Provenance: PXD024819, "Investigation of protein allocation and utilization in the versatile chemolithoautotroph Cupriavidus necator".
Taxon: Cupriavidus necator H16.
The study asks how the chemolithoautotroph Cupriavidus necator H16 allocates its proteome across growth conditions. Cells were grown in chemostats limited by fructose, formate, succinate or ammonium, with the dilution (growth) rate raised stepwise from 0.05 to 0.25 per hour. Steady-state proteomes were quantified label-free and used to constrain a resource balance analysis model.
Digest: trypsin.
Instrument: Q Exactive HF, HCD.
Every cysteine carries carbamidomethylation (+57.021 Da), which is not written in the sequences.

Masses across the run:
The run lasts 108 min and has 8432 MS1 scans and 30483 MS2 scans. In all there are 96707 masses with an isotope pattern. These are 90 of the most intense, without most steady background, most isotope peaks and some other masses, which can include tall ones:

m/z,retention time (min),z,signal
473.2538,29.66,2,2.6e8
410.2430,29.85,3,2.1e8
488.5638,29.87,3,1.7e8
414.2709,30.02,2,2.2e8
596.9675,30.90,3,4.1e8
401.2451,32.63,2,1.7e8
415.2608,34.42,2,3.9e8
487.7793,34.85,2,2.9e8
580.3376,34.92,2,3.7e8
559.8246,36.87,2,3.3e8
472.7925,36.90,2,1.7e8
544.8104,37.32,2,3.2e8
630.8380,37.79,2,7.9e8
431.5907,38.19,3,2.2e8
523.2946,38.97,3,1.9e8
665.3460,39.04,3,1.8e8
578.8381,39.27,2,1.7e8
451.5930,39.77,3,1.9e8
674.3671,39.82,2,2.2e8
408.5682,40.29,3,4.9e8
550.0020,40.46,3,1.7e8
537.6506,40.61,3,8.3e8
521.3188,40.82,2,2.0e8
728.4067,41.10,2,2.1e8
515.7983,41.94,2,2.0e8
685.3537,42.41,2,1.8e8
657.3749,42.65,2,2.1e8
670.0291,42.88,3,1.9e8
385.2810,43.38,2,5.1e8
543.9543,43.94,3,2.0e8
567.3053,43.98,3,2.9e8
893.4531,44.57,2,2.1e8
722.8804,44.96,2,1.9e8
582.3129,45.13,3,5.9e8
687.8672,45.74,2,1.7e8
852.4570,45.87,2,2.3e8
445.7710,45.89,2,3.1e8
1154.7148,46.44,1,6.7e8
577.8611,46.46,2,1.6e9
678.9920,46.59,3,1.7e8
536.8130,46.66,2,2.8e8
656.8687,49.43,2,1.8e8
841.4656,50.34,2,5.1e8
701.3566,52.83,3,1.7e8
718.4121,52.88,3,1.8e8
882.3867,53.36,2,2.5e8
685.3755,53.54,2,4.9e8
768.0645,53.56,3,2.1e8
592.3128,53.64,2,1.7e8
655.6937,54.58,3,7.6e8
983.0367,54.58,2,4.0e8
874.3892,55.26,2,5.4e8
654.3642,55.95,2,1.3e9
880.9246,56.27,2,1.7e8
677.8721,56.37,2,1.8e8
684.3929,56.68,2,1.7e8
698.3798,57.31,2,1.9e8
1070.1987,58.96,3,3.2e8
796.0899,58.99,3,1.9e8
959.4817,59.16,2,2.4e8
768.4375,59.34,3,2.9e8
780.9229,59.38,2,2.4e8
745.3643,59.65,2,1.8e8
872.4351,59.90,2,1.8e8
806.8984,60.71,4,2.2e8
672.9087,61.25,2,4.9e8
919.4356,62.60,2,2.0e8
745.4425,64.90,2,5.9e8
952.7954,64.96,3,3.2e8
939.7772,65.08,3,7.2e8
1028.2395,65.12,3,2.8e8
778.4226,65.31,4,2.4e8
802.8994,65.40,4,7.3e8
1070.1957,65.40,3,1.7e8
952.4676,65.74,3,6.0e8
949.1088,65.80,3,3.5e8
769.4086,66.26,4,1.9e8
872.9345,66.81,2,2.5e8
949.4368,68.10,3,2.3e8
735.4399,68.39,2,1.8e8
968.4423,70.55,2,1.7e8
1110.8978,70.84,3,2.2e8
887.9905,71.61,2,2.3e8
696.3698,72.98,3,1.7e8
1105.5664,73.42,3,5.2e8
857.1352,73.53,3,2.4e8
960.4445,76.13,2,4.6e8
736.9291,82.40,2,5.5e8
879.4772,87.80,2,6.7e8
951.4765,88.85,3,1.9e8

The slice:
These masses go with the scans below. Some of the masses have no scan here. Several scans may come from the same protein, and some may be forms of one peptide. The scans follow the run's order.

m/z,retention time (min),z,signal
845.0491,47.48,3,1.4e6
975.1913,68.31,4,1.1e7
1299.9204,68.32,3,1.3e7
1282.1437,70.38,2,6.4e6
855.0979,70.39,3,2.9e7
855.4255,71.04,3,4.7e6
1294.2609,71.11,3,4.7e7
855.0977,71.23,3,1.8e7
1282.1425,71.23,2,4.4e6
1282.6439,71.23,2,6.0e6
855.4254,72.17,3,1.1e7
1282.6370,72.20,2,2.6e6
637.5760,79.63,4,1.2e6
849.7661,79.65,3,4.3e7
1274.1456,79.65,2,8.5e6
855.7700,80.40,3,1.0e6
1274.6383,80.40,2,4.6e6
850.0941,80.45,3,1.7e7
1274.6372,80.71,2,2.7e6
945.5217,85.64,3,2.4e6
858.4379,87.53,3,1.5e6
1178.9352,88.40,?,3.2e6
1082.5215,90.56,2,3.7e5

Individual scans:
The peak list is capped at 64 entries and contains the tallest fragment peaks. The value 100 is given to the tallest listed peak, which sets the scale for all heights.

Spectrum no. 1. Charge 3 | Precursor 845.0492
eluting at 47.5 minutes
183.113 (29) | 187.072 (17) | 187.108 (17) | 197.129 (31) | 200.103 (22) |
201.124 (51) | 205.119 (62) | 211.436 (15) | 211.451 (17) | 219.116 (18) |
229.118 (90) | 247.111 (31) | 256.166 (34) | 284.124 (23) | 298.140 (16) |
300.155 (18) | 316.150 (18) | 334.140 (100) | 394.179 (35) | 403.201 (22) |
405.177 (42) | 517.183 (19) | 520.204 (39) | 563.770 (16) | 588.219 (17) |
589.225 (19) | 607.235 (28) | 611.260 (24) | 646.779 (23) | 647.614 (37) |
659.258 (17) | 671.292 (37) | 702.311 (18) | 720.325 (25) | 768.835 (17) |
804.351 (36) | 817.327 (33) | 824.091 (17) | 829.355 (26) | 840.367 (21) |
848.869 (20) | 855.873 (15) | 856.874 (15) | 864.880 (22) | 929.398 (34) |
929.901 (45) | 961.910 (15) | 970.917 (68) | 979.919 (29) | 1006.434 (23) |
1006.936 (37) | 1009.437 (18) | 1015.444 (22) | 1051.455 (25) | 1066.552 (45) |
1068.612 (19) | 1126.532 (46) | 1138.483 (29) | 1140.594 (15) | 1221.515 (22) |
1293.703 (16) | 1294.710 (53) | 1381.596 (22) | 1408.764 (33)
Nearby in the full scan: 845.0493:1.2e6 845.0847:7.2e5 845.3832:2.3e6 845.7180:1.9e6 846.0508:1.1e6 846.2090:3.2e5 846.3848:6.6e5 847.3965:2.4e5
ID: ADFADSIDANAVHGSDAAETAAVEVS (strong, 90%)
Fragment assignments:
| m/z | ion |
|---|---|
| 187.072 | b2 |
| 187.108 | y2-H2O |
| 205.119 | y2 |
| 300.155 | int IDA |
| 316.150 | y3-H2O |
| 334.140 | b3 |
| 405.177 | b4 |
| 520.204 | b5 |
| 589.225 | b6-H2O |
| 607.235 | b6 |
| 702.311 | b7-H2O |
| 720.325 | b7 |
| 829.355 | b17++ |
| 855.873 | b18-H2O++ |
| 864.880 | b18++ |
| 929.398 | b19++ |
| 929.901 | b19++ iso1 |
| 970.917 | b20-H2O++ |
| 979.919 | b20++ |
| 1006.434 | b21-H2O++ |
| 1006.936 | b21-NH3++ |
| 1015.444 | b21++ |

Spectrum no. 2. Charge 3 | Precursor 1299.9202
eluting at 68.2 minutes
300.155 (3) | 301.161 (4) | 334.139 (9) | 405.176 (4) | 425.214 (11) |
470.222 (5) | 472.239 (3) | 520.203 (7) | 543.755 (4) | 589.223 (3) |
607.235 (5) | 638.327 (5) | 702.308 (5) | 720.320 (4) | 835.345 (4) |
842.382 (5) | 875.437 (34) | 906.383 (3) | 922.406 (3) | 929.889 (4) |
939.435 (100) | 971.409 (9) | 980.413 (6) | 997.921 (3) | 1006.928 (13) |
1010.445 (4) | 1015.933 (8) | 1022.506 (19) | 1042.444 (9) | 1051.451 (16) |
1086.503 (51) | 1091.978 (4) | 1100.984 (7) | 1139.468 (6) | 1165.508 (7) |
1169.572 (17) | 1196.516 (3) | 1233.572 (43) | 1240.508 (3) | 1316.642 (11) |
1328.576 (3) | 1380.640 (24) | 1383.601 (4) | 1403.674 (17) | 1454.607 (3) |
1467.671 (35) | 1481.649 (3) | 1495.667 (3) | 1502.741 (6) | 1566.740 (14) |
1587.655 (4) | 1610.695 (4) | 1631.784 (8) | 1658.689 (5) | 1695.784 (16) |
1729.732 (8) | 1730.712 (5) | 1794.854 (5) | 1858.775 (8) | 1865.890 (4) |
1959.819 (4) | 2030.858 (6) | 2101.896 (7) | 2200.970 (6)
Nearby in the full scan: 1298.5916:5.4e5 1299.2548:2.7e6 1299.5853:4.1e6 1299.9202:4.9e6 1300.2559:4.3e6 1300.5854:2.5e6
ID: ADFADSIDAN[Deamidated]AVHGSDAAETAAVEVSFFFPGM[Oxidation]NVYSR isolated at M+2 (strong, 90%)
Fragment assignments:
| m/z | ion |
|---|---|
| 300.155 | int IDA |
| 334.139 | b3 |
| 405.176 | b4 |
| 425.214 | y3 |
| 470.222 | y8++ |
| 520.203 | b5 |
| 543.755 | y9++ |
| 589.223 | b6-H2O |
| 607.235 | b6 |
| 638.327 | y5 |
| 702.308 | b7-H2O |
| 720.320 | b7 |
| 835.345 | b8 |
| 842.382 | y7 |
| 875.437 | y8-CH4SO |
| 906.383 | b9 |
| 922.406 | y8-NH3 |
| 929.889 | b19++ |
| 939.435 | y8 |
| 971.409 | b20-H2O++ |
| 980.413 | b20++ |
| 1006.928 | b21-H2O++ |
| 1015.933 | b21++ |
| 1022.506 | y9-CH4SO |
| 1042.444 | b22-H2O++ |
| 1051.451 | b22++ |
| 1086.503 | y9 |
| 1091.978 | b23-H2O++ |
| 1100.984 | b23++ |
| 1165.508 | b24++ |
| 1169.572 | y10-CH4SO |
| 1233.572 | y10 |
| 1316.642 | y11-CH4SO |
| 1328.576 | b13 |
| 1380.640 | y11 |
| 1403.674 | y12-CH4SO |
| 1454.607 | b15-H2O |
| 1467.671 | y12 |
| 1502.741 | y13-CH4SO |
| 1566.740 | y13 |
| 1587.655 | b16 |
| 1631.784 | y14-CH4SO |
| 1658.689 | b17 |
| 1695.784 | y14 |
| 1729.732 | b18 |
| 1794.854 | y15 |
| 1858.775 | b19 |
| 1865.890 | y16 |
| 1959.819 | b20 |
| 2030.858 | b21 |
| 2101.896 | b22 |
| 2200.970 | b23 |

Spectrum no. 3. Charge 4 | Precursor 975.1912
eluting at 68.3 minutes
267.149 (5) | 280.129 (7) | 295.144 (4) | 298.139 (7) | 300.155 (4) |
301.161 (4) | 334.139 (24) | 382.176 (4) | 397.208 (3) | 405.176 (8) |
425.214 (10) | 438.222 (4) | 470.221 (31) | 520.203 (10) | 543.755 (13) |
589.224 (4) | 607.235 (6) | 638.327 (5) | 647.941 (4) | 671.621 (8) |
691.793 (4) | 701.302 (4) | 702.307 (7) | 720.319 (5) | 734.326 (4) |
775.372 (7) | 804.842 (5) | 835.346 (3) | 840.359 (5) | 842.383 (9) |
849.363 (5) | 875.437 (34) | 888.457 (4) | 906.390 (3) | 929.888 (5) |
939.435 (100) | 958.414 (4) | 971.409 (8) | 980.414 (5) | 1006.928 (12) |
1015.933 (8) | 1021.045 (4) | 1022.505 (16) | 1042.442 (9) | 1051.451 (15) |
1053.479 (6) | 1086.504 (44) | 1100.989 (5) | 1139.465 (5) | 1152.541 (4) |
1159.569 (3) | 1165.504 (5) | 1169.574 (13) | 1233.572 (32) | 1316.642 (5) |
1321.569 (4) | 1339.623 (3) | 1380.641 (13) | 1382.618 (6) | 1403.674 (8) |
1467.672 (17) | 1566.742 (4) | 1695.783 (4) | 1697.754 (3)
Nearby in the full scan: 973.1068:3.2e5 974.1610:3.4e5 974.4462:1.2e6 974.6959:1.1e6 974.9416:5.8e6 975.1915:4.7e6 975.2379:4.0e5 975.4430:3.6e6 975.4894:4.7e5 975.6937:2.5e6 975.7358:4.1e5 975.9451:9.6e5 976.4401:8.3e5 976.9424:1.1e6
ID: ADFADSIDAN[Deamidated]AVHGSDAAETAAVEVSFFFPGM[Oxidation]NVYSR isolated at M+2 (strong, 90%)
Fragment assignments:
| m/z | ion |
|---|---|
| 267.149 | int FF-CO |
| 295.144 | int FF |
| 300.155 | int IDA |
| 334.139 | b3 |
| 382.176 | int SFF |
| 405.176 | b4 |
| 425.214 | y3 |
| 438.222 | y8-CH4SO++ |
| 470.221 | y8++ |
| 520.203 | b5 |
| 543.755 | y9++ |
| 589.224 | b6-H2O |
| 607.235 | b6 |
| 638.327 | y5 |
| 702.307 | b7-H2O |
| 720.319 | b7 |
| 835.346 | b8 |
| 842.383 | y7 |
| 875.437 | y8-CH4SO |
| 906.390 | b9 |
| 929.888 | b19++ |
| 939.435 | y8 |
| 971.409 | b20-H2O++ |
| 980.414 | b20++ |
| 1006.928 | b21-H2O++ |
| 1015.933 | b21++ |
| 1022.505 | y9-CH4SO |
| 1042.442 | b22-H2O++ |
| 1051.451 | b22++ |
| 1086.504 | y9 |
| 1100.989 | b23++ |
| 1165.504 | b24++ |
| 1169.574 | y10-CH4SO |
| 1233.572 | y10 |
| 1316.642 | y11-CH4SO |
| 1380.641 | y11 |
| 1403.674 | y12-CH4SO |
| 1467.672 | y12 |
| 1566.742 | y13 |
| 1695.783 | y14 |

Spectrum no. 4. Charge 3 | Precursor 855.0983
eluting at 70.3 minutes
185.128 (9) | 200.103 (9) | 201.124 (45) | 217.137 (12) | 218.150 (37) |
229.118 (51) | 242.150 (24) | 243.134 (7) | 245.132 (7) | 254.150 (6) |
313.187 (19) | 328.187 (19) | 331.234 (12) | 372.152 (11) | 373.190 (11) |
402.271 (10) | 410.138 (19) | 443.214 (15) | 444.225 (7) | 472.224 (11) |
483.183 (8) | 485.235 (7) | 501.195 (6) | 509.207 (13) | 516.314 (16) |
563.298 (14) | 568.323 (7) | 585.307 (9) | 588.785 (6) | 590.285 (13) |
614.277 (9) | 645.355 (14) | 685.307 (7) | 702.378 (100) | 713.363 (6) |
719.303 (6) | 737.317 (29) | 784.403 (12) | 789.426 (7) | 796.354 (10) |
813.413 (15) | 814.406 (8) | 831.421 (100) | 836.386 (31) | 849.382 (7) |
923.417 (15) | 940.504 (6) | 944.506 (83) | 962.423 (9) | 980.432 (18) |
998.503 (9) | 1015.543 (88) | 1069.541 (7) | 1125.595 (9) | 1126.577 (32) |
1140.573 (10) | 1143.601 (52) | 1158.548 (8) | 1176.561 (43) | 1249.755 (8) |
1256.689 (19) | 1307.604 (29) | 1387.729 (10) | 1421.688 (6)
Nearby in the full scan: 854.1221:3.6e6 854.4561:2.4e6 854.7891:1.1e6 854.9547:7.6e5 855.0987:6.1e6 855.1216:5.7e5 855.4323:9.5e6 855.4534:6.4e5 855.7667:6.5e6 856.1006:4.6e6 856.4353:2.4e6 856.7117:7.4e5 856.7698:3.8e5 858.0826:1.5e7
ID: DLVDFM[Oxidation]VSGPVMIQALEGENAIAK (very strong, 99%)
Fragment assignments:
| m/z | ion |
|---|---|
| 185.128 | int AL |
| 200.103 | int QA |
| 201.124 | a2 |
| 217.137 | int MI-CO |
| 218.150 | y2 |
| 229.118 | b2 |
| 242.150 | int IQ |
| 243.134 | int LE |
| 245.132 | int MI |
| 254.150 | int GPV |
| 313.187 | int IQA |
| 328.187 | b3 |
| 331.234 | y3 |
| 372.152 | int GENA |
| 373.190 | int MIQ |
| 402.271 | y4 |
| 410.138 | int DFM[Oxidation] |
| 443.214 | b4 |
| 444.225 | int MIQA |
| 509.207 | int VDFM[Oxidation] |
| 516.314 | y5 |
| 563.298 | y11-H2O++ |
| 590.285 | b5 |
| 645.355 | y6 |
| 702.378 | y7 |
| 719.303 | b6-H2O |
| 737.317 | b6 |
| 813.413 | y8-H2O |
| 831.421 | y8 |
| 836.386 | b7 |
| 923.417 | b8 |
| 944.506 | y9 |
| 962.423 | b9-H2O |
| 980.432 | b9 |
| 1015.543 | y10 |
| 1125.595 | y11-H2O |
| 1126.577 | y11-NH3 |
| 1143.601 | y11 |
| 1158.548 | b11-H2O |
| 1176.561 | b11 |
| 1256.689 | y12 |
| 1307.604 | b12 |
| 1387.729 | y13 |

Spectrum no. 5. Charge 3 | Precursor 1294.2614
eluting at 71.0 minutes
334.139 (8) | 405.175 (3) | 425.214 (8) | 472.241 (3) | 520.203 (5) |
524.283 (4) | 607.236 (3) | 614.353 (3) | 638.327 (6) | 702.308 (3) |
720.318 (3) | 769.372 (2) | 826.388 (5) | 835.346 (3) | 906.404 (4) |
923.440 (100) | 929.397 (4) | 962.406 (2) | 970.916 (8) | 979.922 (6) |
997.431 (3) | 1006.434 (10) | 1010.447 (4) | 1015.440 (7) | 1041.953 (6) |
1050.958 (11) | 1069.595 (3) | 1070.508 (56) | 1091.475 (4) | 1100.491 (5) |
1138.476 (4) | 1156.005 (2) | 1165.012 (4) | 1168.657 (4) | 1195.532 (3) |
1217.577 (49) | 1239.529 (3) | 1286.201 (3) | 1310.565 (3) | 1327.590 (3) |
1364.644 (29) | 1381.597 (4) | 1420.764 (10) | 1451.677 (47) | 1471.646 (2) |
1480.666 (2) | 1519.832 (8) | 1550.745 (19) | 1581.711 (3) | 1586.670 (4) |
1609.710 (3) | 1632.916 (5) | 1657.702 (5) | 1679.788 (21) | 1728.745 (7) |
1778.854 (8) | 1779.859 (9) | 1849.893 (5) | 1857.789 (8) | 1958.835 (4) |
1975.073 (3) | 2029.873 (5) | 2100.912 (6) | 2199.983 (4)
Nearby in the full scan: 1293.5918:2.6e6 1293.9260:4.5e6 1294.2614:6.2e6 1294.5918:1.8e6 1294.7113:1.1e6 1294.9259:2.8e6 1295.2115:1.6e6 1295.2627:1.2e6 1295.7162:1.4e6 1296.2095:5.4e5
ID: ADFADSIDANAVHGSDAAETAAVEVSFFFPGMNVYSR isolated at M+2 (very strong, 99%)
Fragment assignments:
| m/z | ion |
|---|---|
| 334.139 | b3 |
| 405.175 | b4 |
| 425.214 | y3 |
| 520.203 | b5 |
| 524.283 | y4 |
| 607.236 | b6 |
| 638.327 | y5 |
| 702.308 | b7-H2O |
| 720.318 | b7 |
| 769.372 | y6 |
| 826.388 | y7 |
| 835.346 | b8 |
| 923.440 | y8 |
| 929.397 | b19++ |
| 970.916 | b20-H2O++ |
| 979.922 | b20++ |
| 1006.434 | b21-H2O++ |
| 1015.440 | b21++ |
| 1041.953 | b22-H2O++ |
| 1050.958 | b22++ |
| 1070.508 | y9 |
| 1100.491 | b23++ |
| 1156.005 | b24-H2O++ |
| 1165.012 | b24++ |
| 1217.577 | y10 |
| 1310.565 | b13-NH3 |
| 1327.590 | b13 |
| 1364.644 | y11 |
| 1451.677 | y12 |
| 1471.646 | b15 |
| 1550.745 | y13 |
| 1586.670 | b16 |
| 1657.702 | b17 |
| 1679.788 | y14 |
| 1728.745 | b18 |
| 1778.854 | y15 |
| 1779.859 | y15 iso1 |
| 1849.893 | y16 |
| 1857.789 | b19 |
| 1958.835 | b20 |
| 2029.873 | b21 |
| 2100.912 | b22 |
| 2199.983 | b23 |

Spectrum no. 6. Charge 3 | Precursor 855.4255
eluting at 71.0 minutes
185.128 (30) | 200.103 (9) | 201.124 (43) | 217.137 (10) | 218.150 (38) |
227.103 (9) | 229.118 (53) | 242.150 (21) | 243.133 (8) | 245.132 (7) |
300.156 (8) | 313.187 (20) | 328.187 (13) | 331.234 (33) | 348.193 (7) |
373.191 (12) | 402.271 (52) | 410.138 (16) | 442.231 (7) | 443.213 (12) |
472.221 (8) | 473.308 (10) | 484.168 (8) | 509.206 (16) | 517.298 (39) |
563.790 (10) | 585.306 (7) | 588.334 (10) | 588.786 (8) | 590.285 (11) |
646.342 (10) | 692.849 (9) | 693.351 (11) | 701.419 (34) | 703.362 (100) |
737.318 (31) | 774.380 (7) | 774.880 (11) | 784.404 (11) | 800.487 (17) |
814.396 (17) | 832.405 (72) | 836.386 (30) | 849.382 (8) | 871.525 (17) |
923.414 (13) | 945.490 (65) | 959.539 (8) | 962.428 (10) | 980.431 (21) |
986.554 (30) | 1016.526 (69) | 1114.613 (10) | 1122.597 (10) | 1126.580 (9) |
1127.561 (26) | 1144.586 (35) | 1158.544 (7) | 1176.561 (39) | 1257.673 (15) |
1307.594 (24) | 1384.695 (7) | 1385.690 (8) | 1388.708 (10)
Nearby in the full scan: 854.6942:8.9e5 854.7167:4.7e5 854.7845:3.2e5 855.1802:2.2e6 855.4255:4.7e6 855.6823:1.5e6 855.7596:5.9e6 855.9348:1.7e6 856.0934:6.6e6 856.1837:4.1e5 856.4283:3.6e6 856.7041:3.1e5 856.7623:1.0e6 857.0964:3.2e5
Compared with scan 4, this peptide measures about 0.98 Da heavier. The peaks in common include that scan's b7, b8, b9, b11, b12, y2, y3 and y4. Moved by the same mass: scan 4's y5 to 517.298, y6 to 646.342, y7 to 703.362, y8 to 832.405, y9 to 945.490.
ID: DLVDFM[Oxidation]VSGPVMIQALEGEN[Deamidated]AIAK (very strong, 99%)
Fragment assignments:
| m/z | ion |
|---|---|
| 185.128 | int AL |
| 200.103 | int QA |
| 201.124 | a2 |
| 217.137 | int MI-CO |
| 218.150 | y2 |
| 229.118 | b2 |
| 242.150 | int IQ |
| 243.133 | int LE |
| 245.132 | int MI |
| 300.156 | int LEG |
| 313.187 | int IQA |
| 328.187 | b3 |
| 331.234 | y3 |
| 373.191 | int MIQ |
| 402.271 | y4 |
| 410.138 | int DFM[Oxidation] |
| 442.231 | int QALE |
| 443.213 | b4 |
| 509.206 | int VDFM[Oxidation] |
| 517.298 | y5 |
| 563.790 | y11-H2O++ |
| 590.285 | b5 |
| 646.342 | y6 |
| 703.362 | y7 |
| 737.318 | b6 |
| 784.404 | y15-NH3++ |
| 814.396 | y8-H2O |
| 832.405 | y8 |
| 836.386 | b7 |
| 923.414 | b8 |
| 945.490 | y9 |
| 962.428 | b9-H2O |
| 980.431 | b9 |
| 1016.526 | y10 |
| 1126.580 | y11-H2O |
| 1127.561 | y11-NH3 |
| 1144.586 | y11 |
| 1158.544 | b11-H2O |
| 1176.561 | b11 |
| 1257.673 | y12 |
| 1307.594 | b12 |
| 1388.708 | y13 |

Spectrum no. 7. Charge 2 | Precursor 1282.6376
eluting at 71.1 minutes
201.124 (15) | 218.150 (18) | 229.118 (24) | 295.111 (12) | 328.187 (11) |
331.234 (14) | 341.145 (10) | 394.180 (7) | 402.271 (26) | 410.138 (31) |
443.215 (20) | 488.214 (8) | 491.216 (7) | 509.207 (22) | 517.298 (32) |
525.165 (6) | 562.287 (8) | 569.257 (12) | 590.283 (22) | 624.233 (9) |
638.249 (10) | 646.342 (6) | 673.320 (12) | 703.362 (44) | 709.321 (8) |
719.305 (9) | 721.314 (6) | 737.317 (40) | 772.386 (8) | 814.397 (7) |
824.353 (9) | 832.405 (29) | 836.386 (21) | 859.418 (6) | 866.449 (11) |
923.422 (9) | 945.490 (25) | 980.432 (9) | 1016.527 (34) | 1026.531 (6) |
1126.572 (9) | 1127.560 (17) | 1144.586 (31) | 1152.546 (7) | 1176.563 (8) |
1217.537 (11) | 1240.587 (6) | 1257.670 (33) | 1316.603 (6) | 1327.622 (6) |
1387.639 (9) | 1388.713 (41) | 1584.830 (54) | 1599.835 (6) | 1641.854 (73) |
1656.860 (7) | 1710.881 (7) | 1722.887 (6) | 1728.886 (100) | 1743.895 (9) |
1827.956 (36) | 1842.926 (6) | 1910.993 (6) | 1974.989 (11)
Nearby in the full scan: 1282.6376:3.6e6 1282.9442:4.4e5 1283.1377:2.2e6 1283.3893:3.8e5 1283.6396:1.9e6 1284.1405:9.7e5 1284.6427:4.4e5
Same neutral mass as scan 6, in a different charge state and at about the same time. Recurring here: scan 6's y6, y7, y8, y9, y10, y11, y12 and y13.
ID: DLVDFM[Oxidation]VSGPVMIQALEGEN[Deamidated]AIAK (very strong, 99%)
Fragment assignments:
| m/z | ion |
|---|---|
| 201.124 | a2 |
| 218.150 | y2 |
| 229.118 | b2 |
| 295.111 | int FM[Oxidation] |
| 328.187 | b3 |
| 331.234 | y3 |
| 394.180 | int FM[Oxidation]V |
| 402.271 | y4 |
| 410.138 | int DFM[Oxidation] |
| 443.215 | b4 |
| 509.207 | int VDFM[Oxidation] |
| 517.298 | y5 |
| 562.287 | a5 |
| 590.283 | b5 |
| 646.342 | y6 |
| 673.320 | b6-CH4SO |
| 703.362 | y7 |
| 709.321 | a6 |
| 719.305 | b6-H2O |
| 737.317 | b6 |
| 772.386 | b7-CH4SO |
| 814.397 | y8-H2O |
| 832.405 | y8 |
| 836.386 | b7 |
| 859.418 | b8-CH4SO |
| 923.422 | b8 |
| 945.490 | y9 |
| 980.432 | b9 |
| 1016.527 | y10 |
| 1126.572 | y11-H2O |
| 1127.560 | y11-NH3 |
| 1144.586 | y11 |
| 1176.563 | b11 |
| 1257.670 | y12 |
| 1388.713 | y13 |
| 1584.830 | y15 |
| 1641.854 | y16 |
| 1710.881 | y17-H2O |
| 1728.886 | y17 |
| 1827.956 | y18 |
| 1910.993 | y19-CH4SO |
| 1974.989 | y19 |

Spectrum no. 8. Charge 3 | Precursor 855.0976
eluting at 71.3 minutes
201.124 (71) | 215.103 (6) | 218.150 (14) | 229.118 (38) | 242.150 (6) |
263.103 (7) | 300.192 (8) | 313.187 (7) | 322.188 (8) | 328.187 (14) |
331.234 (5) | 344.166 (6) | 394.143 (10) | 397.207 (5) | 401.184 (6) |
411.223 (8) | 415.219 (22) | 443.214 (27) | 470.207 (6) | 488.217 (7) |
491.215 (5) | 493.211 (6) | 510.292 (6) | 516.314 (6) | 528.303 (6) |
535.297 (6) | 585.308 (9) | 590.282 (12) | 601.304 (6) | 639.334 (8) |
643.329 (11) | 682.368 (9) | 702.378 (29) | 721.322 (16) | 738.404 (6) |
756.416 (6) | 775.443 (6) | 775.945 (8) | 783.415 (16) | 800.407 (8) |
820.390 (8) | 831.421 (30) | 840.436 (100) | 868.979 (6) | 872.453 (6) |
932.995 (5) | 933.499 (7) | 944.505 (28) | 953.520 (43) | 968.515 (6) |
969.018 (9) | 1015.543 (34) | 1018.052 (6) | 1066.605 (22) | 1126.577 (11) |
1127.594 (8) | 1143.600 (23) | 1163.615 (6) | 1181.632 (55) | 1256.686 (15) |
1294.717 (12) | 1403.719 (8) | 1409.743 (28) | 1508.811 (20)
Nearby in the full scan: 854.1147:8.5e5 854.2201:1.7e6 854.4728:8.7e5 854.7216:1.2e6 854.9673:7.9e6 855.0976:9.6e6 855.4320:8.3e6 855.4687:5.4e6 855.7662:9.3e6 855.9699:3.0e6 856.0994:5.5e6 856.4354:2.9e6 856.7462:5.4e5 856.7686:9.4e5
The same precursor as scan 4. A modification may sit on another residue here, which would move the fragments between the two sites. Recurring here: scan 4's y3, y5, y7, y8, y9, y10, y11 and y12.
ID: DLVDFMVSGPVM[Oxidation]IQALEGENAIAK (very strong, 99%)
Fragment assignments:
| m/z | ion |
|---|---|
| 201.124 | a2 |
| 215.103 | int VD |
| 218.150 | y2 |
| 229.118 | b2 |
| 242.150 | int IQ |
| 263.103 | int DF |
| 300.192 | a3 |
| 313.187 | int IQA |
| 328.187 | b3 |
| 331.234 | y3 |
| 344.166 | int PVM[Oxidation] |
| 394.143 | int DFM |
| 401.184 | int GPVM[Oxidation] |
| 415.219 | a4 |
| 443.214 | b4 |
| 493.211 | int VDFM |
| 516.314 | y5 |
| 585.308 | int PVM[Oxidation]IQ |
| 590.282 | b5 |
| 702.378 | y7 |
| 721.322 | b6 |
| 820.390 | b7 |
| 831.421 | y8 |
| 872.453 | y17++ |
| 944.505 | y9 |
| 1015.543 | y10 |
| 1126.577 | y11-NH3 |
| 1143.600 | y11 |
| 1256.686 | y12 |
| 1403.719 | y13 |

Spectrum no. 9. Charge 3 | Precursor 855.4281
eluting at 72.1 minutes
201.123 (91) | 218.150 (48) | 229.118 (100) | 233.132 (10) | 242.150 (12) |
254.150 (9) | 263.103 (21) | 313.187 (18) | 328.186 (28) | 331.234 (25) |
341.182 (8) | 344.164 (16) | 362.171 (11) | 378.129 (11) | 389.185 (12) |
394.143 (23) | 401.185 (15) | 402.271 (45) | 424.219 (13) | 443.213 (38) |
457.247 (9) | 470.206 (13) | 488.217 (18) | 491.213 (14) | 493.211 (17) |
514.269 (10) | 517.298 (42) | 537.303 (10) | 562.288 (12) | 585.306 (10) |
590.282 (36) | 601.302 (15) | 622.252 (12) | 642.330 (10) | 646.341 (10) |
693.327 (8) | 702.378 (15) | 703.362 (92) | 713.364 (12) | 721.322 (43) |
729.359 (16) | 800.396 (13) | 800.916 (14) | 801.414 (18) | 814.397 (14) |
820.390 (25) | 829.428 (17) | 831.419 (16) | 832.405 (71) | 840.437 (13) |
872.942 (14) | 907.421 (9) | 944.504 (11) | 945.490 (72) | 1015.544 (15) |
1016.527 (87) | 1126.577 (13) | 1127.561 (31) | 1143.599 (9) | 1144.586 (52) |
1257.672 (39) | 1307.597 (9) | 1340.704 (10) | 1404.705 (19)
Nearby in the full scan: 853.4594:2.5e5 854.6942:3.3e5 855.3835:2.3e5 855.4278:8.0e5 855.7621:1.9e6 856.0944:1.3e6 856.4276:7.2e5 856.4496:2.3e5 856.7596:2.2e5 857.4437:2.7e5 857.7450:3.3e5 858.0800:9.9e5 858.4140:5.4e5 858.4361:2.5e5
The same neutral mass as scan 7, in a different charge state. A modification may sit on another residue here, which would move the fragments between the two sites. Shared peaks include scan 7's y5, y6, y7, y8, y9, y10, y11 and y12.
ID: DLVDFMVSGPVM[Oxidation]IQALEGEN[Deamidated]AIAK (very strong, 99%)
Fragment assignments:
| m/z | ion |
|---|---|
| 201.123 | a2 |
| 218.150 | y2 |
| 229.118 | b2 |
| 242.150 | int IQ |
| 254.150 | int GPV |
| 263.103 | int DF |
| 313.187 | int IQA |
| 328.186 | b3 |
| 331.234 | y3 |
| 341.182 | int VSGP |
| 344.164 | int PVM[Oxidation] |
| 362.171 | int VDF |
| 389.185 | int M[Oxidation]IQ |
| 394.143 | int DFM |
| 401.185 | int GPVM[Oxidation] |
| 402.271 | y4 |
| 443.213 | b4 |
| 457.247 | int PVM[Oxidation]I |
| 493.211 | int VDFM |
| 517.298 | y5 |
| 562.288 | a5 |
| 585.306 | int PVM[Oxidation]IQ |
| 590.282 | b5 |
| 646.341 | y6 |
| 693.327 | a6 |
| 703.362 | y7 |
| 721.322 | b6 |
| 800.916 | y15++ |
| 801.414 | y15++ iso1 |
| 814.397 | y8-H2O |
| 820.390 | b7 |
| 829.428 | y16++ |
| 832.405 | y8 |
| 872.942 | y17++ |
| 907.421 | b8 |
| 945.490 | y9 |
| 1016.527 | y10 |
| 1126.577 | y11-H2O |
| 1127.561 | y11-NH3 |
| 1144.586 | y11 |
| 1257.672 | y12 |
| 1307.597 | b12 |
| 1340.704 | y13-CH4SO |
| 1404.705 | y13 |

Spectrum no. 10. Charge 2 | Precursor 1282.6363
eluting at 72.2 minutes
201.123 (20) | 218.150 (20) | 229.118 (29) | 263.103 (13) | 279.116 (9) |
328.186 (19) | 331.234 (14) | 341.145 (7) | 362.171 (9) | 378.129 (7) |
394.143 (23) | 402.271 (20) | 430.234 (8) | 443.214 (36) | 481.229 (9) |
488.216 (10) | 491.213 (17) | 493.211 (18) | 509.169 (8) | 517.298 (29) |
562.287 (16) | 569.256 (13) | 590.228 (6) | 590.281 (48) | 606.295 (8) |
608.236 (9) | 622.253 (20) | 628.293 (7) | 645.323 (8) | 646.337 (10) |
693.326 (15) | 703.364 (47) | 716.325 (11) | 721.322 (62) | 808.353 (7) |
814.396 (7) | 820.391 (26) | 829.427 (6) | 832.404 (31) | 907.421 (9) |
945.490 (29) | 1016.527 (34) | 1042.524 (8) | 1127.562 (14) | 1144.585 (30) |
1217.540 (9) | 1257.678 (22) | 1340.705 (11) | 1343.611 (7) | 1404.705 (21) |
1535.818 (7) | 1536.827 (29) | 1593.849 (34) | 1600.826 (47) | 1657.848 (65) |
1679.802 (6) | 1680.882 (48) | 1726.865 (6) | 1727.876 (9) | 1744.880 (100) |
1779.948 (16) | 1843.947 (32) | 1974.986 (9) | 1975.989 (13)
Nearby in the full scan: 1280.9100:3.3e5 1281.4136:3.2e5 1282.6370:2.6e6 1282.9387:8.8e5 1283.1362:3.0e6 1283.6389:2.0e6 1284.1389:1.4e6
Same precursor as scan 7. A modification may sit on another residue here, which would move the fragments between the two sites. The peaks in common include that scan's y6, y7, y8, y9, y10, y11, y12 and y19.
ID: DLVDFMVSGPVM[Oxidation]IQALEGEN[Deamidated]AIAK (very strong, 99%)
Fragment assignments:
| m/z | ion |
|---|---|
| 201.123 | a2 |
| 218.150 | y2 |
| 229.118 | b2 |
| 263.103 | int DF |
| 279.116 | int FM |
| 328.186 | b3 |
| 331.234 | y3 |
| 362.171 | int VDF |
| 394.143 | int DFM |
| 402.271 | y4 |
| 443.214 | b4 |
| 493.211 | int VDFM |
| 517.298 | y5 |
| 562.287 | a5 |
| 590.281 | b5 |
| 646.337 | y6 |
| 693.326 | a6 |
| 703.364 | y7 |
| 721.322 | b6 |
| 814.396 | y8-H2O |
| 820.391 | b7 |
| 829.427 | y16++ |
| 832.404 | y8 |
| 907.421 | b8 |
| 945.490 | y9 |
| 1016.527 | y10 |
| 1127.562 | y11-NH3 |
| 1144.585 | y11 |
| 1257.678 | y12 |
| 1340.705 | y13-CH4SO |
| 1404.705 | y13 |
| 1536.827 | y15-CH4SO |
| 1593.849 | y16-CH4SO |
| 1600.826 | y15 |
| 1657.848 | y16 |
| 1680.882 | y17-CH4SO |
| 1726.865 | y17-H2O |
| 1727.876 | y17-H2O iso1 |
| 1744.880 | y17 |
| 1779.948 | y18-CH4SO |
| 1843.947 | y18 |
| 1974.986 | y19 |
| 1975.989 | y19 iso1 |

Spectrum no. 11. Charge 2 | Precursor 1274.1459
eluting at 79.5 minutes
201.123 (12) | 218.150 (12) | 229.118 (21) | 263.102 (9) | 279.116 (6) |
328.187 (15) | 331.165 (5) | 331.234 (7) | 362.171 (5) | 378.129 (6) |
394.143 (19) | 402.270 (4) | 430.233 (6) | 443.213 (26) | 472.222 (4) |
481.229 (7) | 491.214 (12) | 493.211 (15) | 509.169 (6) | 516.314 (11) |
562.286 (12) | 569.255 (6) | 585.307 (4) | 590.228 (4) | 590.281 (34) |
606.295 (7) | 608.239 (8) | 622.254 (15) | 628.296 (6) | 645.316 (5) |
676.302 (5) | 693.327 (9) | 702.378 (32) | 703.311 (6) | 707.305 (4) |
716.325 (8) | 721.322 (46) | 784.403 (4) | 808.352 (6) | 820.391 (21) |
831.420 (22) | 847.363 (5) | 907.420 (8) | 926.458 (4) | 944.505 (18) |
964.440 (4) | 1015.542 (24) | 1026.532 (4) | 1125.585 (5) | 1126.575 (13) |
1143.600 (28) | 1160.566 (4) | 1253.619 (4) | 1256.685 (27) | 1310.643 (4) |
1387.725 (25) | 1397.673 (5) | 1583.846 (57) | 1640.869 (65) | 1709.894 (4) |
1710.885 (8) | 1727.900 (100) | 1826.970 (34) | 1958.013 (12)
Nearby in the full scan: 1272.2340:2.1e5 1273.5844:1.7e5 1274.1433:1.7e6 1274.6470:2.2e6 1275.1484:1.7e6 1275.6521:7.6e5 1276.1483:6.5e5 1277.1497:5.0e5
Relative to scan 8, this peptide measures about 15.99 Da lighter. Shared peaks include that scan's y3, y5, y7, y8, y9, y10, y11 and y12. Shifted by that mass: scan 8's y13 to 1387.725.
ID: DLVDFMVSGPVMIQALEGENAIAK (very strong, 99%)
Fragment assignments:
| m/z | ion |
|---|---|
| 201.123 | a2 |
| 218.150 | y2 |
| 229.118 | b2 |
| 263.102 | int DF |
| 279.116 | int FM |
| 328.187 | b3 |
| 331.234 | y3 |
| 362.171 | int VDF |
| 394.143 | int DFM |
| 402.270 | y4 |
| 443.213 | b4 |
| 493.211 | int VDFM |
| 516.314 | y5 |
| 562.286 | a5 |
| 590.281 | b5 |
| 693.327 | a6 |
| 702.378 | y7 |
| 703.311 | b6-H2O |
| 721.322 | b6 |
| 820.391 | b7 |
| 831.420 | y8 |
| 907.420 | b8 |
| 944.505 | y9 |
| 964.440 | b9 |
| 1015.542 | y10 |
| 1125.585 | y11-H2O |
| 1126.575 | y11-NH3 |
| 1143.600 | y11 |
| 1160.566 | b11 |
| 1256.685 | y12 |
| 1387.725 | y13 |
| 1583.846 | y15 |
| 1640.869 | y16 |
| 1709.894 | y17-H2O |
| 1710.885 | y17-NH3 |
| 1727.900 | y17 |
| 1826.970 | y18 |
| 1958.013 | y19 |

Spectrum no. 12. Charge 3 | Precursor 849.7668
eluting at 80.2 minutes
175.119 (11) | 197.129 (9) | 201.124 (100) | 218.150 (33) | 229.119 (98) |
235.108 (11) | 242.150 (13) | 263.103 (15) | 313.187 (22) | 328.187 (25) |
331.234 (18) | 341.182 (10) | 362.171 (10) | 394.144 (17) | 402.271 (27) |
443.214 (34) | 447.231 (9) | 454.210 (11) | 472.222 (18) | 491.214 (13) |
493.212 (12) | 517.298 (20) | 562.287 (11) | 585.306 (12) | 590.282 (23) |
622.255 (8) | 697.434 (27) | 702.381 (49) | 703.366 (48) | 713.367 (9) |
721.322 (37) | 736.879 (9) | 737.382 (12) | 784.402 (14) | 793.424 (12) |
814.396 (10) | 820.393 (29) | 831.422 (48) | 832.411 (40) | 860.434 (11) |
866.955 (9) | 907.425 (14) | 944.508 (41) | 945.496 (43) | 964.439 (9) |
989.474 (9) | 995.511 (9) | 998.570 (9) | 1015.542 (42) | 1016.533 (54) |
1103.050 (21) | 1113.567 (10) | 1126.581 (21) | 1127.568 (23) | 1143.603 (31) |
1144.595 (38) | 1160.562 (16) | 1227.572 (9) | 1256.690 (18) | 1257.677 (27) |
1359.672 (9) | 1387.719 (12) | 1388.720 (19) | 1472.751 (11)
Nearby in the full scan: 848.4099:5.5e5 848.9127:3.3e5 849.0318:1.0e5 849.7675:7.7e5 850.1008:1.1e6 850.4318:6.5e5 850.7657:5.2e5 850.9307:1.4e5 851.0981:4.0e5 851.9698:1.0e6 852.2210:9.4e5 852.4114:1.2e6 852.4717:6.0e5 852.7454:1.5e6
The same neutral mass as scan 11, in a different charge state. The peaks in common include scan 11's y4, y7, y8, y9, y10, y11, y12 and y13.
ID: DLVDFMVSGPVMIQALEGENAIAK (very strong, 99%)
Fragment assignments:
| m/z | ion |
|---|---|
| 197.129 | int PV |
| 201.124 | a2 |
| 218.150 | y2 |
| 229.119 | b2 |
| 235.108 | int DF-CO |
| 242.150 | int IQ |
| 263.103 | int DF |
| 313.187 | int IQA |
| 328.187 | b3 |
| 331.234 | y3 |
| 341.182 | int VSGP |
| 362.171 | int VDF |
| 394.144 | int DFM |
| 402.271 | y4 |
| 443.214 | b4 |
| 493.212 | int VDFM |
| 562.287 | a5 |
| 590.282 | b5 |
| 702.381 | y7 |
| 721.322 | b6 |
| 814.396 | y8-NH3 |
| 820.393 | b7 |
| 831.422 | y8 |
| 907.425 | b8 |
| 944.508 | y9 |
| 964.439 | b9 |
| 1015.542 | y10 |
| 1126.581 | y11-NH3 |
| 1143.603 | y11 |
| 1160.562 | b11 |
| 1256.690 | y12 |
| 1387.719 | y13 |
| 1388.720 | y13 iso1 |

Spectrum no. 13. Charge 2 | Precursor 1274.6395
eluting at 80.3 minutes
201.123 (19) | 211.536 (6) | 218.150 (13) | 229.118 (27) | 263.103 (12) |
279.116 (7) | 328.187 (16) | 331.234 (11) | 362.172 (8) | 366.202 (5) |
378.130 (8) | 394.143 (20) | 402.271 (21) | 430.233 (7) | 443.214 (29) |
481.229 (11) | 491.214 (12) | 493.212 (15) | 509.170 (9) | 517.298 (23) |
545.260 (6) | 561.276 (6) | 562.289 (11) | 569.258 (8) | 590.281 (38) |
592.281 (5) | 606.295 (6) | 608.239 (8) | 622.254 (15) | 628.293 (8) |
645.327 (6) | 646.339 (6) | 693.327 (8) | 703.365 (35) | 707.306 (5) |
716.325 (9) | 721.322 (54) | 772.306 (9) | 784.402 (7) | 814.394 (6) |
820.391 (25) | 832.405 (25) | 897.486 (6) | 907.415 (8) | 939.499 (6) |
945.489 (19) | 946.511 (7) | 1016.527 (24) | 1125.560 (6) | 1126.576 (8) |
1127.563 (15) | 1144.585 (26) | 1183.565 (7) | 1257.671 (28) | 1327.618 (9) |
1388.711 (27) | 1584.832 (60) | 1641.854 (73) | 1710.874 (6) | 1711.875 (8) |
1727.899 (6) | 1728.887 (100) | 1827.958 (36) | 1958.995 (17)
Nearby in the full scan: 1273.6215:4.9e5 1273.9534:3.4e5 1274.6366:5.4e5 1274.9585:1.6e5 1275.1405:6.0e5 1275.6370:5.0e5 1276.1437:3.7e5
Relative to scan 12, the neutral mass is about 0.99 Da heavier. Recurring here: scan 12's b4, b5, b6, b7, b8, y2, y3 and y4. Moved by the same mass: scan 12's y7 to 703.365, y8 to 832.405, y9 to 945.489, y10 to 1016.527, y11 to 1144.585.
ID: DLVDFMVSGPVMIQALEGEN[Deamidated]AIAK (very strong, 99%)
Fragment assignments:
| m/z | ion |
|---|---|
| 201.123 | a2 |
| 218.150 | y2 |
| 229.118 | b2 |
| 263.103 | int DF |
| 279.116 | int FM |
| 328.187 | b3 |
| 331.234 | y3 |
| 362.172 | int VDF |
| 394.143 | int DFM |
| 402.271 | y4 |
| 443.214 | b4 |
| 493.212 | int VDFM |
| 517.298 | y5 |
| 562.289 | a5 |
| 590.281 | b5 |
| 646.339 | y6 |
| 693.327 | a6 |
| 703.365 | y7 |
| 721.322 | b6 |
| 784.402 | y15-NH3++ |
| 814.394 | y8-H2O |
| 820.391 | b7 |
| 832.405 | y8 |
| 907.415 | b8 |
| 945.489 | y9 |
| 1016.527 | y10 |
| 1126.576 | y11-H2O |
| 1127.563 | y11-NH3 |
| 1144.585 | y11 |
| 1257.671 | y12 |
| 1388.711 | y13 |
| 1584.832 | y15 |
| 1641.854 | y16 |
| 1710.874 | y17-H2O |
| 1711.875 | y17-H2O iso1 |
| 1728.887 | y17 |
| 1827.958 | y18 |
| 1958.995 | y19 |

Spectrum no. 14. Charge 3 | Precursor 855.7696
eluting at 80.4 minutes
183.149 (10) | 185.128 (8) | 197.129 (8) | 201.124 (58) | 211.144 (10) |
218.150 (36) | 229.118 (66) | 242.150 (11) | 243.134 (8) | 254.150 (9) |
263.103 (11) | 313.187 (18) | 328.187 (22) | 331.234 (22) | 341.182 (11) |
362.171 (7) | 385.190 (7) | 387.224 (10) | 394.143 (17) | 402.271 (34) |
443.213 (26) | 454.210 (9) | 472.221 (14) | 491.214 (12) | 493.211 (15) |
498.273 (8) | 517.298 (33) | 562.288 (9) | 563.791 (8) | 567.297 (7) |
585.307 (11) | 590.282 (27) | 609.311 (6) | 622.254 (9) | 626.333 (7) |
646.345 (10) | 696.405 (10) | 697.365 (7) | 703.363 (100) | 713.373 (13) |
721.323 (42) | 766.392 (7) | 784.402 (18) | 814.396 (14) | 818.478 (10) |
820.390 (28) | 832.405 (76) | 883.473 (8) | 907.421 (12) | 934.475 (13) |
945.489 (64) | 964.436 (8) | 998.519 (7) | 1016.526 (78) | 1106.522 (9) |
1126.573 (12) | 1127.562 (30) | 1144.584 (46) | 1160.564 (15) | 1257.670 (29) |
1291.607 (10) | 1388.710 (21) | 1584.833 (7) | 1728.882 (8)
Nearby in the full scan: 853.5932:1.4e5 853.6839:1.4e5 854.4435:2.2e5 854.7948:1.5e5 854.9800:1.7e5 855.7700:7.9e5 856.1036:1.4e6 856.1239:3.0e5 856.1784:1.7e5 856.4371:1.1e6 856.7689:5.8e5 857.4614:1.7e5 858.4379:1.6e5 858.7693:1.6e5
ID: DLVDFMVSGPVM[Oxidation]IQALEGEN[Deamidated]AIAK isolated at M+1 (strong, 90%)
Fragment assignments:
| m/z | ion |
|---|---|
| 185.128 | int AL |
| 197.129 | int PV |
| 201.124 | a2 |
| 218.150 | y2 |
| 229.118 | b2 |
| 242.150 | int IQ |
| 243.134 | int LE |
| 254.150 | int GPV |
| 263.103 | int DF |
| 313.187 | int IQA |
| 328.187 | b3 |
| 331.234 | y3 |
| 341.182 | int VSGP |
| 362.171 | int VDF |
| 394.143 | int DFM |
| 402.271 | y4 |
| 443.213 | b4 |
| 493.211 | int VDFM |
| 517.298 | y5 |
| 562.288 | a5 |
| 563.791 | y11-H2O++ |
| 585.307 | int PVM[Oxidation]IQ |
| 590.282 | b5 |
| 646.345 | y6 |
| 703.363 | y7 |
| 721.323 | b6 |
| 814.396 | y8-H2O |
| 820.390 | b7 |
| 832.405 | y8 |
| 907.421 | b8 |
| 945.489 | y9 |
| 964.436 | b9 |
| 998.519 | y10-H2O |
| 1016.526 | y10 |
| 1126.573 | y11-H2O |
| 1127.562 | y11-NH3 |
| 1144.584 | y11 |
| 1160.564 | b11 |
| 1257.670 | y12 |

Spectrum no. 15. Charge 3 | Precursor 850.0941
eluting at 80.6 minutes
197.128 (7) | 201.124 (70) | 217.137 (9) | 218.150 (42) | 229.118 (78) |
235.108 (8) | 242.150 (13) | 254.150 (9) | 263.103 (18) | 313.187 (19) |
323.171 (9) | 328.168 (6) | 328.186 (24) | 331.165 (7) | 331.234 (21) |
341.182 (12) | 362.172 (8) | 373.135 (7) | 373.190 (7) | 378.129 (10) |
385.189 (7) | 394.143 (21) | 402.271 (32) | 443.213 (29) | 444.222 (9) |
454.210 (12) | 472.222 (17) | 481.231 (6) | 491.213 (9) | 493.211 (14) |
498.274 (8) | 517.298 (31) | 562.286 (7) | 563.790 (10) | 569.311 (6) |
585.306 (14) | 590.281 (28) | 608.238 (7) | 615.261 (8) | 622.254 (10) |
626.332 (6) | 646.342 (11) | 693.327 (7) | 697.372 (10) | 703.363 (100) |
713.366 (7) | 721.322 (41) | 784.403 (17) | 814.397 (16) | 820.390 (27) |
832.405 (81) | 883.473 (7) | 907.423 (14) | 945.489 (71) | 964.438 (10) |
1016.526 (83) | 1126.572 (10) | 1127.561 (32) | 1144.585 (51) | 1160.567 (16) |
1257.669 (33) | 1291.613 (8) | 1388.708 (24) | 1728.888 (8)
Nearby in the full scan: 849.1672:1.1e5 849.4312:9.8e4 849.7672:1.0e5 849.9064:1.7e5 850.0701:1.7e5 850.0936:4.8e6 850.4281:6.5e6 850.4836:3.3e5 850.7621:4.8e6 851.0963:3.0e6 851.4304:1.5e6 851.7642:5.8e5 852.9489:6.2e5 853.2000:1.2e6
The same neutral mass as scan 13, in a different charge state and at about the same time. The peaks in common include that scan's y7, y8, y9, y10, y11, y12, y13 and y17.
ID: DLVDFMVSGPVMIQALEGEN[Deamidated]AIAK (very strong, 99%)
Fragment assignments:
| m/z | ion |
|---|---|
| 197.128 | int PV |
| 201.124 | a2 |
| 218.150 | y2 |
| 229.118 | b2 |
| 235.108 | int DF-CO |
| 242.150 | int IQ |
| 254.150 | int GPV |
| 263.103 | int DF |
| 313.187 | int IQA |
| 328.168 | int PVM |
| 328.186 | b3 |
| 331.234 | y3 |
| 341.182 | int VSGP |
| 362.172 | int VDF |
| 373.135 | int GEN[Deamidated]A |
| 373.190 | int MIQ |
| 385.189 | int GPVM |
| 394.143 | int DFM |
| 402.271 | y4 |
| 443.213 | b4 |
| 493.211 | int VDFM |
| 517.298 | y5 |
| 562.286 | a5 |
| 563.790 | y11-H2O++ |
| 569.311 | int PVMIQ |
| 590.281 | b5 |
| 646.342 | y6 |
| 693.327 | a6 |
| 703.363 | y7 |
| 721.322 | b6 |
| 784.403 | y15-NH3++ |
| 814.397 | y8-H2O |
| 820.390 | b7 |
| 832.405 | y8 |
| 907.423 | b8 |
| 945.489 | y9 |
| 964.438 | b9 |
| 1016.526 | y10 |
| 1126.572 | y11-H2O |
| 1127.561 | y11-NH3 |
| 1144.585 | y11 |
| 1160.567 | b11 |
| 1257.669 | y12 |
| 1291.613 | b12 |
| 1388.708 | y13 |
| 1728.888 | y17 |

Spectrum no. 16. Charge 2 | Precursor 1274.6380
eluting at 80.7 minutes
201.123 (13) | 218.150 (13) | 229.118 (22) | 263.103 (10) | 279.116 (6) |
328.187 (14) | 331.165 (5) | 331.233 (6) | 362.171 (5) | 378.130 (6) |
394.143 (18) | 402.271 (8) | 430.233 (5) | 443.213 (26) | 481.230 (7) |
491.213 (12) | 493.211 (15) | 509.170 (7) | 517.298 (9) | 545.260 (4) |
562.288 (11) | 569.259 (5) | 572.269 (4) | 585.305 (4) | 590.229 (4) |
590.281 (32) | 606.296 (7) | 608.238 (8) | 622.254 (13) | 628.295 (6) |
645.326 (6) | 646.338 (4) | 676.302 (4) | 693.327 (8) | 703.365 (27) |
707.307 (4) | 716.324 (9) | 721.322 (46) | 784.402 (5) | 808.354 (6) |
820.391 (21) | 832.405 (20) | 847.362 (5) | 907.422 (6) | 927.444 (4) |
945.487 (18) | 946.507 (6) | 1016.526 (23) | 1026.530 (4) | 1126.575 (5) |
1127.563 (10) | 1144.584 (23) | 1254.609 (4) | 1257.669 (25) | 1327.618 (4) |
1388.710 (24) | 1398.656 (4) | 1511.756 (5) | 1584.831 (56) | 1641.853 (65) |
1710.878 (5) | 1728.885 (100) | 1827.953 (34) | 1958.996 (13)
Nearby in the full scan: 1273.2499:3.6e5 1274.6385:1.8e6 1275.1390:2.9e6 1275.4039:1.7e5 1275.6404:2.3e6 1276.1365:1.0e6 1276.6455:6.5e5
Same neutral mass as scan 15, at another charge and at about the same time. The peaks in common include scan 15's y7, y8, y9, y10, y11, y12, y13 and y17.
ID: DLVDFMVSGPVMIQALEGEN[Deamidated]AIAK (very strong, 99%)
Fragment assignments:
| m/z | ion |
|---|---|
| 201.123 | a2 |
| 218.150 | y2 |
| 229.118 | b2 |
| 263.103 | int DF |
| 279.116 | int FM |
| 328.187 | b3 |
| 331.233 | y3 |
| 362.171 | int VDF |
| 394.143 | int DFM |
| 402.271 | y4 |
| 443.213 | b4 |
| 493.211 | int VDFM |
| 517.298 | y5 |
| 562.288 | a5 |
| 572.269 | b5-H2O |
| 590.281 | b5 |
| 646.338 | y6 |
| 693.327 | a6 |
| 703.365 | y7 |
| 721.322 | b6 |
| 784.402 | y15-NH3++ |
| 820.391 | b7 |
| 832.405 | y8 |
| 907.422 | b8 |
| 945.487 | y9 |
| 1016.526 | y10 |
| 1126.575 | y11-H2O |
| 1127.563 | y11-NH3 |
| 1144.584 | y11 |
| 1257.669 | y12 |
| 1388.710 | y13 |
| 1584.831 | y15 |
| 1641.853 | y16 |
| 1710.878 | y17-H2O |
| 1728.885 | y17 |
| 1827.953 | y18 |
| 1958.996 | y19 |

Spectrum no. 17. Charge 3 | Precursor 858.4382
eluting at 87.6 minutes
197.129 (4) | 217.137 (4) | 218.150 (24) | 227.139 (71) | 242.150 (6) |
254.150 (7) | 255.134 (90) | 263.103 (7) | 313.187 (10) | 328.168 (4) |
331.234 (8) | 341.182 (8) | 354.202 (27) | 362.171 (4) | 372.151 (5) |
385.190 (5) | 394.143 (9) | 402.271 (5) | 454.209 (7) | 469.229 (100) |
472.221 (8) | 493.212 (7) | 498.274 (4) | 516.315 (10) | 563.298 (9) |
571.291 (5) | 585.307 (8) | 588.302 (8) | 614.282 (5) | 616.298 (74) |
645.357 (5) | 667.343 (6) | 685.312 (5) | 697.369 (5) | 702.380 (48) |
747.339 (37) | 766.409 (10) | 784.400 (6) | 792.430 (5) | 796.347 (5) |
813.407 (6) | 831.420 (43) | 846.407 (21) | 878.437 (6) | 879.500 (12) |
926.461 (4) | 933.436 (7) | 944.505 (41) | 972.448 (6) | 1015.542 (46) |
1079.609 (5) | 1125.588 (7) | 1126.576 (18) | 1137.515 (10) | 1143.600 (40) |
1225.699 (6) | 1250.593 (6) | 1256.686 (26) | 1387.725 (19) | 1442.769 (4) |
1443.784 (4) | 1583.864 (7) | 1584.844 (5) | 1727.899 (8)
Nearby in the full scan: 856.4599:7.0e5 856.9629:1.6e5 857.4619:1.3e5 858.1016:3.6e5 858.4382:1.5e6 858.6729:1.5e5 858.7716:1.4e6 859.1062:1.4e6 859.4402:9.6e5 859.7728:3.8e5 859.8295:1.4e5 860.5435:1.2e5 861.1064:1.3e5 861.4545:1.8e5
Against scan 12, the neutral mass is about 26.01 Da heavier. The peaks in common include that scan's y4, y7, y8, y9, y10, y11, y12 and y13. Shifted by that mass: that scan's b2 to 255.134, b3 to 354.202, b4 to 469.229, b5 to 616.298, b6 to 747.339.
ID: [Delta:H(2)C(2)]-DLVDFMVSGPVMIQALEGENAIAK (strong, 90%)
Fragment assignments:
| m/z | ion |
|---|---|
| 197.129 | int PV |
| 218.150 | y2 |
| 227.139 | a2 |
| 242.150 | int IQ |
| 254.150 | int GPV |
| 255.134 | b2 |
| 263.103 | int DF |
| 313.187 | int IQA |
| 328.168 | int PVM |
| 331.234 | y3 |
| 341.182 | int VSGP |
| 354.202 | b3 |
| 362.171 | int VDF |
| 372.151 | int GENA |
| 385.190 | int GPVM |
| 394.143 | int DFM |
| 402.271 | y4 |
| 469.229 | b4 |
| 493.212 | int VDFM |
| 516.315 | y5 |
| 563.298 | y11-H2O++ |
| 588.302 | a5 |
| 616.298 | b5 |
| 645.357 | y6 |
| 702.380 | y7 |
| 747.339 | b6 |
| 792.430 | y15++ |
| 813.407 | y8-H2O |
| 831.420 | y8 |
| 846.407 | b7 |
| 933.436 | b8 |
| 944.505 | y9 |
| 972.448 | b9-H2O |
| 1015.542 | y10 |
| 1125.588 | y11-H2O |
| 1126.576 | y11-NH3 |
| 1143.600 | y11 |
| 1256.686 | y12 |
| 1387.725 | y13 |
| 1727.899 | y17 |

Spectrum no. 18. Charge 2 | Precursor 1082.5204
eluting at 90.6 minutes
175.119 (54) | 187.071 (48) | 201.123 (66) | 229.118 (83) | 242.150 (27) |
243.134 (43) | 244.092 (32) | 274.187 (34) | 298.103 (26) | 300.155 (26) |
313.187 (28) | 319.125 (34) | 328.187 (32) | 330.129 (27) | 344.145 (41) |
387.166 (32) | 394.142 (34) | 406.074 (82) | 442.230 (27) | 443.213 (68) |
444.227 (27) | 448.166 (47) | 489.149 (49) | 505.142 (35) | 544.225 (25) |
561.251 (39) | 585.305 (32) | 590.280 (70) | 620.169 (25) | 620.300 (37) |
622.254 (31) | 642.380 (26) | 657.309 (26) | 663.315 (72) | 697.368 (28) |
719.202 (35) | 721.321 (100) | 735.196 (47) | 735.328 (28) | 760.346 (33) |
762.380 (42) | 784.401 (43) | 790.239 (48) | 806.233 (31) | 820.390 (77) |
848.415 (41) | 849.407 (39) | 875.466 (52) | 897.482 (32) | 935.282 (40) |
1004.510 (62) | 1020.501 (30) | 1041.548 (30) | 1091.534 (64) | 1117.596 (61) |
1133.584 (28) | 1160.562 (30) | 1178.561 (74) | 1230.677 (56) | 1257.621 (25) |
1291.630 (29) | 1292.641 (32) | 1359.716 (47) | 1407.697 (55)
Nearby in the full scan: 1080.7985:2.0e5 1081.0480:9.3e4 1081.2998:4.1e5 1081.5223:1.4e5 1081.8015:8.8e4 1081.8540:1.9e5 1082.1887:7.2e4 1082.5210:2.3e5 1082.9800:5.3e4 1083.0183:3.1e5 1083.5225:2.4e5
Compared with scan 11, the neutral mass is about 383.25 Da lighter. The peaks in common include that scan's b2, b3, b4, b5, b6, b7 and b11. Moved by the same mass: that scan's y7 to 319.125 (y3 here), y8 to 448.166 (y4 here), y9 to 561.251 (y5 here), y11 to 760.346 (y7 here), y16 to 1257.621 (y12 here).
ID: DLVDFMVSGPVMIQALEGEN (very strong, 99%)
Fragment assignments:
| m/z | ion |
|---|---|
| 201.123 | a2 |
| 229.118 | b2 |
| 244.092 | y2-H2O |
| 300.155 | int LEG |
| 313.187 | int IQA |
| 319.125 | y3 |
| 328.187 | b3 |
| 394.142 | int DFM |
| 442.230 | int QALE |
| 443.213 | b4 |
| 444.227 | int MIQA |
| 448.166 | y4 |
| 544.225 | y5-NH3 |
| 561.251 | y5 |
| 590.280 | b5 |
| 721.321 | b6 |
| 760.346 | y7 |
| 820.390 | b7 |
| 1160.562 | b11 |
| 1257.621 | y12 |

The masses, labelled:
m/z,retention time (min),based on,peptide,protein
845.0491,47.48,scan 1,ADFADSIDANAVHGSDAAETAAVEVS,ndk
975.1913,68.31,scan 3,ADFADSIDAN[Deamidated]AVHGSDAAETAAVEVSFFFPGM[Oxidation]NVYSR isolated at M+2,ndk
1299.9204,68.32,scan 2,ADFADSIDAN[Deamidated]AVHGSDAAETAAVEVSFFFPGM[Oxidation]NVYSR isolated at M+2,ndk
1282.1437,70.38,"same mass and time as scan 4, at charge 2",DLVDFM[Oxidation]VSGPVMIQALEGENAIAK,ndk
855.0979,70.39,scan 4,DLVDFM[Oxidation]VSGPVMIQALEGENAIAK,ndk
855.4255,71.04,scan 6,DLVDFM[Oxidation]VSGPVMIQALEGEN[Deamidated]AIAK,ndk
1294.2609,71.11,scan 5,ADFADSIDANAVHGSDAAETAAVEVSFFFPGMNVYSR isolated at M+2,ndk
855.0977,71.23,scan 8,DLVDFMVSGPVM[Oxidation]IQALEGENAIAK,ndk
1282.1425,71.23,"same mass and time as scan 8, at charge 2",DLVDFMVSGPVM[Oxidation]IQALEGENAIAK,ndk
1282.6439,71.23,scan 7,DLVDFM[Oxidation]VSGPVMIQALEGEN[Deamidated]AIAK,ndk
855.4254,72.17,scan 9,DLVDFMVSGPVM[Oxidation]IQALEGEN[Deamidated]AIAK,ndk
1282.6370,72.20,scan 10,DLVDFMVSGPVM[Oxidation]IQALEGEN[Deamidated]AIAK,ndk
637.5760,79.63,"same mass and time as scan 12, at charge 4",DLVDFMVSGPVMIQALEGENAIAK,ndk
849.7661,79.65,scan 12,DLVDFMVSGPVMIQALEGENAIAK,ndk
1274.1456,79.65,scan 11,DLVDFMVSGPVMIQALEGENAIAK,ndk
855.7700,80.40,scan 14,DLVDFMVSGPVM[Oxidation]IQALEGEN[Deamidated]AIAK isolated at M+1,ndk
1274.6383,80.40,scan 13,DLVDFMVSGPVMIQALEGEN[Deamidated]AIAK,ndk
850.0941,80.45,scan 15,DLVDFMVSGPVMIQALEGEN[Deamidated]AIAK,ndk
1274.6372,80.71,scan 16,DLVDFMVSGPVMIQALEGEN[Deamidated]AIAK,ndk
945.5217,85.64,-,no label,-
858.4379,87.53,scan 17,[Delta:H(2)C(2)]-DLVDFMVSGPVMIQALEGENAIAK,ndk
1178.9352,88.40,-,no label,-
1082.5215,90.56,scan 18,DLVDFMVSGPVMIQALEGEN,ndk

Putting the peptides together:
- Scans 1, 2, 3, 4, 5, 6, 7, 8, 9, 10, 11, 12, 13, 14, 15, 16, 17 and 18: 4 peptides of Nucleoside diphosphate kinase (ndk, Q0K958). These scans cover residues 62-85 and 105-141 of its 141 residues.